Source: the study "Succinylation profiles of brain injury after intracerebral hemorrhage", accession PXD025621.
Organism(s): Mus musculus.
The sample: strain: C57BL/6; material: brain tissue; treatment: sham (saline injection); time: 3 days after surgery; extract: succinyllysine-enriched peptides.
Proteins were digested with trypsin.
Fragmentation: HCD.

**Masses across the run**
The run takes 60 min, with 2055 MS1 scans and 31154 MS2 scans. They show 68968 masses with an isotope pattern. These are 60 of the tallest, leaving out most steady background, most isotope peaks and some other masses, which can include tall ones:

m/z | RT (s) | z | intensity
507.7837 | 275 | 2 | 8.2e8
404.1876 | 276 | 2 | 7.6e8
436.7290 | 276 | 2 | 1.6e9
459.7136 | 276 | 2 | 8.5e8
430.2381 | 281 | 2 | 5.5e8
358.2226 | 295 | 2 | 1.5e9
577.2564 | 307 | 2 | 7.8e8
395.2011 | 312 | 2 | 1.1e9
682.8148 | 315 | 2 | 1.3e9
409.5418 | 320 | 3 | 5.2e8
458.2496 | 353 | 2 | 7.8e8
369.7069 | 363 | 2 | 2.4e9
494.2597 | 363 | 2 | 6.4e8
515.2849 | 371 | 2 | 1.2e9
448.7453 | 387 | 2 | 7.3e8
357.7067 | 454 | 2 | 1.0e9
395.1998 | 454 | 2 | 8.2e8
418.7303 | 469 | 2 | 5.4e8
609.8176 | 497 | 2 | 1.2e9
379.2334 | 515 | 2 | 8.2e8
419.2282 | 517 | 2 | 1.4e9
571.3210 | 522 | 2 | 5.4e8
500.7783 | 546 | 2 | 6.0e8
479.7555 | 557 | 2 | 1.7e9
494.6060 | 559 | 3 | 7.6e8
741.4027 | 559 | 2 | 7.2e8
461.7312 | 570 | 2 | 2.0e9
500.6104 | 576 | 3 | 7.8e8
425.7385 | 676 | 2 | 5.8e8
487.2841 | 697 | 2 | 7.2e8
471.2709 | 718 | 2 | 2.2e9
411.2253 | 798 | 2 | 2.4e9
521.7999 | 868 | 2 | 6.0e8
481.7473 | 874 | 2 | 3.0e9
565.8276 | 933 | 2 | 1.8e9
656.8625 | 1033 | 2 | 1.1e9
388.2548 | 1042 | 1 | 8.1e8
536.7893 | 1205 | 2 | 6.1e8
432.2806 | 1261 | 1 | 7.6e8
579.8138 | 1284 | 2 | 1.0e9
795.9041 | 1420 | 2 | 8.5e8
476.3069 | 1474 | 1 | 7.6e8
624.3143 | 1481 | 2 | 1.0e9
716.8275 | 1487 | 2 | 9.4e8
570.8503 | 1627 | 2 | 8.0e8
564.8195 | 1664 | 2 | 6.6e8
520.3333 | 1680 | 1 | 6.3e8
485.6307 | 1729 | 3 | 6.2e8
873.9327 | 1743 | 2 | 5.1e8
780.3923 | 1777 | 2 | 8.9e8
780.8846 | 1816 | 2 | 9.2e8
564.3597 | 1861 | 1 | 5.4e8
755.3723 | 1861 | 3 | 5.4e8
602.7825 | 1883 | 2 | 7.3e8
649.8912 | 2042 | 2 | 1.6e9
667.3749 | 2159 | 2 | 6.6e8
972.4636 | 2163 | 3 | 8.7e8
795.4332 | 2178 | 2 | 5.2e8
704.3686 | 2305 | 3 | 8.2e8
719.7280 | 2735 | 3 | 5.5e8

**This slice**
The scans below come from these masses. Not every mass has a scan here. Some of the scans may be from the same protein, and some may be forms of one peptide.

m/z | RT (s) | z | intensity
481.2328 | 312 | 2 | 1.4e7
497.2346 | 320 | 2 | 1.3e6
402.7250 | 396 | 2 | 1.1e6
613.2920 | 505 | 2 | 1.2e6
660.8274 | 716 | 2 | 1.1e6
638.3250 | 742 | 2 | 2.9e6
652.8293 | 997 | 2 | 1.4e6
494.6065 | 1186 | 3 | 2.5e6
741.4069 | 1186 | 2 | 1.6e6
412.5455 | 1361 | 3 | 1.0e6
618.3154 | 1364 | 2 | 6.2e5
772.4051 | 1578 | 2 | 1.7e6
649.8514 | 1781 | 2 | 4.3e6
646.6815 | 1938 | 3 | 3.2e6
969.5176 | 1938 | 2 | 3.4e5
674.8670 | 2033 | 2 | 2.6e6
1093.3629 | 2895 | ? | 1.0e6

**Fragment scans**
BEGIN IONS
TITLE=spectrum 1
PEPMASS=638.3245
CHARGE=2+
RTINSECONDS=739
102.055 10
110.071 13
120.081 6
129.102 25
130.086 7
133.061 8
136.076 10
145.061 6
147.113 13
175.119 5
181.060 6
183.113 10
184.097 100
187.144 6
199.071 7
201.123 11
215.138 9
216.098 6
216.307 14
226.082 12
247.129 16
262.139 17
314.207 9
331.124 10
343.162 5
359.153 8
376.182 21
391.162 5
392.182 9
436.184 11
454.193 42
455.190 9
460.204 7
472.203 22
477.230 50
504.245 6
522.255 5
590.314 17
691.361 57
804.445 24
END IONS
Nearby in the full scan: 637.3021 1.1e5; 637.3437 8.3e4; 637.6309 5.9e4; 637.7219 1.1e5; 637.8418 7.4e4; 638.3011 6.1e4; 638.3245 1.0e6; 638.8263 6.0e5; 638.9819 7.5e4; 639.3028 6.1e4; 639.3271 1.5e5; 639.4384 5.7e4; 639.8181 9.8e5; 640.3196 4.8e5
Putative peptide: ENK(succ)ITITNDK
Confidence: firm
Fragment matches: 691.361 -> y6; 477.230 -> y4; 454.193 -> b3-H2O; 129.102 -> y1-H2O; 804.445 -> y7; 472.203 -> b3; 376.182 -> y3; 262.139 -> y2; 590.314 -> y5; 147.113 -> y1; 226.082 -> b2-H2O; 102.055 -> a1; 331.124 -> internal-TND; 215.138 -> internal-IT; 359.153 -> y3-NH3; 460.204 -> y4-NH3; 130.086 -> y1-NH3; 216.098 -> a2; 187.144 -> internal-IT-CO; 343.162 -> internal-NK(succ)

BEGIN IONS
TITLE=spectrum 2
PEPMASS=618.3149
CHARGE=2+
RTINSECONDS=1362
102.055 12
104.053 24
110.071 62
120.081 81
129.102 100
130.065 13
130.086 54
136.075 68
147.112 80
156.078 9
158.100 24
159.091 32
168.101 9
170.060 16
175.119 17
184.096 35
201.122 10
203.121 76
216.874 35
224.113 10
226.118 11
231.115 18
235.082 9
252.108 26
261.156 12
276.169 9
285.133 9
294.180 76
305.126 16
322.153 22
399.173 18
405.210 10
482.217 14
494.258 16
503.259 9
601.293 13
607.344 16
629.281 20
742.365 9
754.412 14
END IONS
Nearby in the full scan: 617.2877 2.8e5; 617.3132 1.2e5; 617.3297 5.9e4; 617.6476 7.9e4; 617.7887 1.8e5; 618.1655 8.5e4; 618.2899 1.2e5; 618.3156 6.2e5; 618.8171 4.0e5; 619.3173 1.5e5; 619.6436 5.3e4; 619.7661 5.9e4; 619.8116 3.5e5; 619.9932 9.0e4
Putative peptide: MVNHFIAEFK
Confidence: firm
Fragment matches: 129.102 -> y1-H2O; 120.081 -> Imm-F; 147.112 -> y1; 294.180 -> y2; 203.121 -> a2; 110.071 -> Imm-H; 130.086 -> y1-NH3; 252.108 -> internal-NH; 104.053 -> Imm-M; 629.281 -> b5; 231.115 -> b2; 399.173 -> internal-NHF; 494.258 -> y4; 607.344 -> y5; 482.217 -> b4; 754.412 -> y6; 601.293 -> a5; 102.055 -> Imm-E; 224.113 -> internal-NH-CO; 405.210 -> y3-H2O; 742.365 -> b6; 276.169 -> y2-H2O; 503.259 -> y8 2+; 285.133 -> internal-HF

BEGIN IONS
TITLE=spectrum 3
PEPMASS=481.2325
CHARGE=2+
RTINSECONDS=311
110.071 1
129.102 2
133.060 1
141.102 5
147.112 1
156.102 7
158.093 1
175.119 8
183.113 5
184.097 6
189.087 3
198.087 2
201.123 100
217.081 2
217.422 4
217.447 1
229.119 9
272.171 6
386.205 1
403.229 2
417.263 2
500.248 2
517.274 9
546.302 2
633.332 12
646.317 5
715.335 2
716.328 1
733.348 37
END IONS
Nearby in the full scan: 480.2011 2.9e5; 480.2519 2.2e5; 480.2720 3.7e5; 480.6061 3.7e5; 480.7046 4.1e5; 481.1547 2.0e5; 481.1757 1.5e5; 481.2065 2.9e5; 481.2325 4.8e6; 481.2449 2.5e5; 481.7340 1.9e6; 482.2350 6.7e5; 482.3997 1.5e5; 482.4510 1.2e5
Putative peptide: DISENK(succ)R
Confidence: firm
Fragment matches: 201.123 -> a2; 733.348 -> y5; 517.274 -> y3; 229.119 -> b2; 175.119 -> y1; 646.317 -> y4; 189.087 -> internal-SE-CO; 217.081 -> internal-SE; 403.229 -> y2; 500.248 -> y3-NH3; 715.335 -> y5-H2O; 716.328 -> y5-NH3; 386.205 -> y2-NH3; 158.093 -> y1-NH3

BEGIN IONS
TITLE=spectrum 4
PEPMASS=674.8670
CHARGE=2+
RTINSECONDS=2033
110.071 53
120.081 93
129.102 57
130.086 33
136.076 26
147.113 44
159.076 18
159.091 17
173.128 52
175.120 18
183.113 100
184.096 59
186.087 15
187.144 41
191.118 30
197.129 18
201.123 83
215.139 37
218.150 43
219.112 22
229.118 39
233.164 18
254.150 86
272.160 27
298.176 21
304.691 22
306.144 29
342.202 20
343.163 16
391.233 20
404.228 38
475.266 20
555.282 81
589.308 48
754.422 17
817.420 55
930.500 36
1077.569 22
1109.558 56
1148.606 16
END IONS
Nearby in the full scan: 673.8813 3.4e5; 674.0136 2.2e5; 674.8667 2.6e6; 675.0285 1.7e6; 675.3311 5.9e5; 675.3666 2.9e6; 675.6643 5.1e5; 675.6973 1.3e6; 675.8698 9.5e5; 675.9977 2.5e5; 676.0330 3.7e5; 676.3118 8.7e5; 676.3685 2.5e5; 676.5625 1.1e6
Putative peptide: ISAFLK(succ)NAWAK
Confidence: firm
Fragment matches: 183.113 -> b2-H2O; 120.081 -> Imm-F; 254.150 -> b3-H2O; 201.123 -> b2; 129.102 -> y1-H2O; 817.420 -> y6; 173.128 -> a2; 589.308 -> y5; 147.113 -> y1; 218.150 -> y2; 404.228 -> y3; 930.500 -> y7; 130.086 -> y1-NH3; 191.118 -> internal-AF-CO; 306.144 -> internal-SAF; 272.160 -> b3; 219.112 -> internal-AF; 1077.569 -> y8; 475.266 -> y4; 342.202 -> internal-LK(succ); 159.076 -> internal-SA; 159.091 -> Imm-W; 343.163 -> internal-K(succ)N; 1148.606 -> y9; 186.087 -> internal-NA

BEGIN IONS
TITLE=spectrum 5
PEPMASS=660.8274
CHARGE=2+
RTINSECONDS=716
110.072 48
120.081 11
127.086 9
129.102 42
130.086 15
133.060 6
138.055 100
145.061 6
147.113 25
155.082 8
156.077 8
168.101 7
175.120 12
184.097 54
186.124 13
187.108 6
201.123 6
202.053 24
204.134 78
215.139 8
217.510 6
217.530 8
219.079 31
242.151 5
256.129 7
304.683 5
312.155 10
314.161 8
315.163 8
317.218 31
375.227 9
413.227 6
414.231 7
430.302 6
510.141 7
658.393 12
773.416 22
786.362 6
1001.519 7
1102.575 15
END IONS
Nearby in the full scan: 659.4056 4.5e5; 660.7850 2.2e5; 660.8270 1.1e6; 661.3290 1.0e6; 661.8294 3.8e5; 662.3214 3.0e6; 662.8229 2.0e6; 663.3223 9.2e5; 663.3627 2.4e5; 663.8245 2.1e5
Putative peptide: AM(ox)TK(succ)DNNLLGK
Confidence: firm
Fragment matches: 204.134 -> y2; 129.102 -> y1-H2O; 219.079 -> b2; 317.218 -> y3; 147.113 -> y1; 773.416 -> y7; 1102.575 -> y9; 130.086 -> y1-NH3; 186.124 -> y2-H2O; 658.393 -> y6; 155.082 -> b2-CH4SO; 256.129 -> b3-CH4SO; 1001.519 -> y8; 187.108 -> y2-NH3; 430.302 -> y4

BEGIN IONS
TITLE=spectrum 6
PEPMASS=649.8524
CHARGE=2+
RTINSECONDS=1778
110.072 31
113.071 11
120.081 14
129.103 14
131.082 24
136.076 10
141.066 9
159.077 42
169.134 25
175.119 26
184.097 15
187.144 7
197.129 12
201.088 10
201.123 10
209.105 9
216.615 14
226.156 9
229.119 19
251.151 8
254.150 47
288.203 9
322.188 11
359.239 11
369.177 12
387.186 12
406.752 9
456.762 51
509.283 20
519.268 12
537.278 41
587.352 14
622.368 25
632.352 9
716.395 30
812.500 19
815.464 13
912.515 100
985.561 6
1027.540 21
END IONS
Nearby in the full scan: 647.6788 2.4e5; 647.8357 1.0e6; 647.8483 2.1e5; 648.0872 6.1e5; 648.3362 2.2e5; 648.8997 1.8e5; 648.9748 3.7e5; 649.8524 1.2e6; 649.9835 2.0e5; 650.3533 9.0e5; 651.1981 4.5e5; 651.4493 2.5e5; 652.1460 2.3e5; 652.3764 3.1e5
Putative peptide: GTLDPVEK(succ)ALR
Confidence: firm
Fragment matches: 912.515 -> y7; 456.762 -> y7 2+; 254.150 -> b3-H2O; 159.077 -> b2; 716.395 -> y5; 175.119 -> y1; 169.134 -> internal-PV-CO; 131.082 -> a2; 1027.540 -> y8; 229.119 -> internal-LD; 587.352 -> y4; 815.464 -> y6; 197.129 -> internal-PV; 387.186 -> b4; 369.177 -> b4-H2O; 359.239 -> y3; 201.123 -> internal-LD-CO; 141.066 -> b2-H2O; 288.203 -> y2

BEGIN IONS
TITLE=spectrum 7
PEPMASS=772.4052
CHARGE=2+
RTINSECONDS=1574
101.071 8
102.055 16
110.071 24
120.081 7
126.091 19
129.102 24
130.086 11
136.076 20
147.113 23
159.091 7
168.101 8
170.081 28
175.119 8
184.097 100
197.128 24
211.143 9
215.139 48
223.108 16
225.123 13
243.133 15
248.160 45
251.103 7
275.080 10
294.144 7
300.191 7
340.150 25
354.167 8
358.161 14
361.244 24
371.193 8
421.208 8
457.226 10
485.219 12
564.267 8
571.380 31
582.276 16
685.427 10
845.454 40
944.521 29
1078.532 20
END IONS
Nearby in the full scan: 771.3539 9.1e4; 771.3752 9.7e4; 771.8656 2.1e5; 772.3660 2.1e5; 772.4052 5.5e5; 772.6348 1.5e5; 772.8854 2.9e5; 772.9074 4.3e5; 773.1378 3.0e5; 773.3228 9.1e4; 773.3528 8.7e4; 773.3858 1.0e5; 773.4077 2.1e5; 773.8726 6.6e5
Putative peptide: ELEK(succ)VC(cam)NPIITK
Confidence: firm
Fragment matches: 215.139 -> a2; 248.160 -> y2; 845.454 -> y7; 571.380 -> y5; 944.521 -> y8; 340.150 -> internal-EK(succ)-H2O; 361.244 -> y3; 129.102 -> y1-H2O; 147.113 -> y1; 102.055 -> a1; 582.276 -> b4-H2O; 243.133 -> b2; 358.161 -> internal-EK(succ); 225.123 -> b2-H2O; 485.219 -> internal-C(cam)NPI; 130.086 -> y1-NH3; 275.080 -> internal-C(cam)N; 457.226 -> internal-EK(succ)V; 685.427 -> y6; 211.143 -> internal-PI; 354.167 -> b3-H2O

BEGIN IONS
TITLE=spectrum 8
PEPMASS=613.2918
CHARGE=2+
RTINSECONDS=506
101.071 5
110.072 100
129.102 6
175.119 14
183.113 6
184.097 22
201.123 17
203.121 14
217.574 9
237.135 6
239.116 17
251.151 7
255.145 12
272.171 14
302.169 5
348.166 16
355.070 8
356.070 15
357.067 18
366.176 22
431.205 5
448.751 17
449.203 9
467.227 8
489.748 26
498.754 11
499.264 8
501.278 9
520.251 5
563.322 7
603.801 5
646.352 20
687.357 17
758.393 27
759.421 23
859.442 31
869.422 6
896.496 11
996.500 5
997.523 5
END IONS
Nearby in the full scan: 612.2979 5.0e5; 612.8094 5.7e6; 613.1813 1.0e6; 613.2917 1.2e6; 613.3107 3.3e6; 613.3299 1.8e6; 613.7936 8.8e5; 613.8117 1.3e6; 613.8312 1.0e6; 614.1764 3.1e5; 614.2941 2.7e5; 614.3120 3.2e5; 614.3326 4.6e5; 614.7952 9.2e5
Putative peptide: MVQEAEK(succ)YK
Confidence: tentative
Fragment matches: 203.121 -> a2; 129.102 -> y1-H2O; 101.071 -> Imm-Q

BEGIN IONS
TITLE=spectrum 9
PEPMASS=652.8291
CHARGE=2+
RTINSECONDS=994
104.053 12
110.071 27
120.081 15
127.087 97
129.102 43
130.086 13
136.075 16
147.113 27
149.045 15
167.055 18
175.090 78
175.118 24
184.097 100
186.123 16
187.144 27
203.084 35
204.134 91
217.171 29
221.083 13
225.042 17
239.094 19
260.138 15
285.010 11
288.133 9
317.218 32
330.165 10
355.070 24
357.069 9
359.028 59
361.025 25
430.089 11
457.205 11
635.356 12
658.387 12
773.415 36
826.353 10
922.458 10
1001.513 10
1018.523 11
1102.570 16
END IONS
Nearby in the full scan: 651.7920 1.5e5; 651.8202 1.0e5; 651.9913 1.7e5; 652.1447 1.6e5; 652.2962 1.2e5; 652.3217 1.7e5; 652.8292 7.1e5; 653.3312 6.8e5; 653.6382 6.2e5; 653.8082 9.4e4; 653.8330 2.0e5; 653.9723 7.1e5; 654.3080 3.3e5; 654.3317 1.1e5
Against scan 5, the neutral mass is about 16.00 Da lighter. Shared peaks include that scan's y1, y2, y3, y6, y7 and y9. Shifted by that mass: scan 5's b2 to 203.084.
Putative peptide: AMTK(succ)DNNLLGK
Confidence: firm
Fragment matches: 204.134 -> y2; 175.090 -> a2; 129.102 -> y1-H2O; 773.415 -> y7; 203.084 -> b2; 317.218 -> y3; 147.113 -> y1; 1102.570 -> y9; 186.123 -> y2-H2O; 130.086 -> y1-NH3; 658.387 -> y6; 104.053 -> Imm-M; 457.205 -> internal-DNNL

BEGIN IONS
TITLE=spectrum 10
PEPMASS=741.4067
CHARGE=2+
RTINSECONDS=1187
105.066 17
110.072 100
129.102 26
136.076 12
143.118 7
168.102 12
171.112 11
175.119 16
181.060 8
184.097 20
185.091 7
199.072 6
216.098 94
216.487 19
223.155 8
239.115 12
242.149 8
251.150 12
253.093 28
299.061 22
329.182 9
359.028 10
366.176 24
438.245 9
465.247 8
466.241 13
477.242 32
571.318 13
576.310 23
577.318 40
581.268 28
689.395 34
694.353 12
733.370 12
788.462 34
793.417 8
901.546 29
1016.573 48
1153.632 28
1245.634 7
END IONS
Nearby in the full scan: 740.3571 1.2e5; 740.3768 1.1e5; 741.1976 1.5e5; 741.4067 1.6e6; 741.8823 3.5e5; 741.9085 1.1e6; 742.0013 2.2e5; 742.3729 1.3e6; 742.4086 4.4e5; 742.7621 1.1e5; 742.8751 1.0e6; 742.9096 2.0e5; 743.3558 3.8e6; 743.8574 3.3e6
Putative peptide: SQIHDIVLVGGSTR
Confidence: firm
Fragment matches: 110.072 -> Imm-H; 216.098 -> b2; 1016.573 -> y10; 577.318 -> y11 2+; 788.462 -> y8; 689.395 -> y7; 477.242 -> y5; 901.546 -> y9; 1153.632 -> y11; 253.093 -> internal-HD; 581.268 -> b5; 366.176 -> internal-IHD; 576.310 -> y6; 175.119 -> y1; 466.241 -> b4; 694.353 -> b6; 251.150 -> internal-IH; 329.182 -> b3; 438.245 -> a4; 242.149 -> internal-QI; 465.247 -> internal-HDIV; 223.155 -> internal-IH-CO; 793.417 -> b7; 199.072 -> b2-NH3

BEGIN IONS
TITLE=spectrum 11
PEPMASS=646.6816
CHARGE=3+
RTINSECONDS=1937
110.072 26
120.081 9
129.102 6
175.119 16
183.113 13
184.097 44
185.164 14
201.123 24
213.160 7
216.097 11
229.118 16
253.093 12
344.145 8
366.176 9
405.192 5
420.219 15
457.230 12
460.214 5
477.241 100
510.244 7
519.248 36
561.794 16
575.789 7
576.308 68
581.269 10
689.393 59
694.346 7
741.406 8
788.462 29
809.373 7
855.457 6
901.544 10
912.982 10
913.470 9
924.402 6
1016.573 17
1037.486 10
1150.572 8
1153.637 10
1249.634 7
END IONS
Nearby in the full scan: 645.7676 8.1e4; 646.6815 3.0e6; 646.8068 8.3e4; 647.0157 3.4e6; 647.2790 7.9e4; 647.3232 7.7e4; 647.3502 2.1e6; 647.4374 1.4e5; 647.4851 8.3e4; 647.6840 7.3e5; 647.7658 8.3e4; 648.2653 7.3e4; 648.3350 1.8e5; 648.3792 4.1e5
Relative to scan 10, the neutral mass is about 456.22 Da heavier. Recurring here: that scan's y1, y5, y6, y7, y8, y9, y10 and y11. Shifted by that mass: scan 10's b5 to 1037.486 (b8 here), b6 to 1150.572 (b9 here), b7 to 1249.634 (b10 here).
Putative peptide: LDK(succ)SQIHDIVLVGGSTR
Confidence: firm
Fragment matches: 477.241 -> y5; 576.308 -> y6; 689.393 -> y7; 519.248 -> b8 2+; 788.462 -> y8; 110.072 -> Imm-H; 201.123 -> a2; 1016.573 -> y10; 175.119 -> y1; 229.118 -> b2; 420.219 -> y4; 185.164 -> internal-IV-CO; 253.093 -> internal-HD; 457.230 -> b3; 216.097 -> internal-SQ; 1153.637 -> y11; 912.982 -> y16 2+; 901.544 -> y9; 1037.486 -> b8; 366.176 -> internal-IHD; 1150.572 -> b9; 344.145 -> internal-DK(succ); 741.406 -> y14 2+; 213.160 -> internal-IV; 575.789 -> b9 2+; 1249.634 -> b10; 510.244 -> b8-H2O 2+; 855.457 -> y15 2+; 460.214 -> y5-NH3

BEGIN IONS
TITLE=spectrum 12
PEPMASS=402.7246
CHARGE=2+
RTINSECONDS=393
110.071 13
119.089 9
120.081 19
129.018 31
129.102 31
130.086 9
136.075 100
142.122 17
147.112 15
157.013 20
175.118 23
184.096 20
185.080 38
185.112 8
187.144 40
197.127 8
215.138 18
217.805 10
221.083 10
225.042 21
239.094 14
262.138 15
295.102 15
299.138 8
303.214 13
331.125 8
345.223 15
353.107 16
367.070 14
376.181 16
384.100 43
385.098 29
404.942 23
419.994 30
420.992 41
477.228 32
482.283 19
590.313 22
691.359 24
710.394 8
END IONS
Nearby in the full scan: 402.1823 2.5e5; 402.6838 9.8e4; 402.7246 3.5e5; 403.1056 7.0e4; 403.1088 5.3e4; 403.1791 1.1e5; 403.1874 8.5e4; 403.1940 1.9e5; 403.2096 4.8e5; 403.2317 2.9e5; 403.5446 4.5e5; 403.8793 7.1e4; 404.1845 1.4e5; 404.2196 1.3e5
Against scan 1, this peptide measures about 471.20 Da lighter. Recurring here: scan 1's y1, y2, y3, y4, y5 and y6.
Putative peptide: ITITNDK
Confidence: good
Fragment matches: 187.144 -> a2; 477.228 -> y4; 129.102 -> y1-H2O; 691.359 -> y6; 590.313 -> y5; 215.138 -> b2; 376.181 -> y3; 262.138 -> y2; 147.112 -> y1; 130.086 -> y1-NH3; 197.127 -> b2-H2O; 331.125 -> internal-TND

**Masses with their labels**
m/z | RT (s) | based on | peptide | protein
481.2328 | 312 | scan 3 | DISENK(succ)R | Hspa8
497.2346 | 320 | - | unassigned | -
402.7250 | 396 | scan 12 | ITITNDK | Hspa8 (or a close relative)
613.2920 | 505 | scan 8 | MVQEAEK(succ)YK (uncertain) | Hspa8, if the peptide is right
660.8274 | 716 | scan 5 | AM(ox)TK(succ)DNNLLGK | Hspa8 (or a close relative)
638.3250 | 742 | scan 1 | ENK(succ)ITITNDK | Hspa8 (or a close relative)
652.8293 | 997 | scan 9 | AMTK(succ)DNNLLGK | Hspa8 (or a close relative)
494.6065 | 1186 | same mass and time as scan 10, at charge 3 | SQIHDIVLVGGSTR | Hspa8
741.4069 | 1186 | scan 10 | SQIHDIVLVGGSTR | Hspa8
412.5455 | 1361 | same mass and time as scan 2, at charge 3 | MVNHFIAEFK | Hspa8
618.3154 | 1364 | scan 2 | MVNHFIAEFK | Hspa8
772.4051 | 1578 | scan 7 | ELEK(succ)VC(cam)NPIITK | Hspa8
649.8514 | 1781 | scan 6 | GTLDPVEK(succ)ALR | Hspa8
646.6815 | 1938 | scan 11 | LDK(succ)SQIHDIVLVGGSTR | Hspa8
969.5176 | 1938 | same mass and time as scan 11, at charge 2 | LDK(succ)SQIHDIVLVGGSTR | Hspa8
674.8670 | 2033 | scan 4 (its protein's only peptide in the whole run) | ISAFLK(succ)NAWAK | Ndufa3 (rests on one peptide)
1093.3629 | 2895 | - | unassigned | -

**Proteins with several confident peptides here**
- Scans 1, 2, 3, 5, 6, 7, 9, 10, 11 and 12: 9 peptides of Heat shock cognate 71 kDa protein (Hspa8, P63017). These scans cover residues 237-246, 252-258, 312-322, 326-342, 448-458, 498-507 and 598-609 of its 646 residues. 3 of the peptides could also come from a close relative. Scan 8 may belong here too.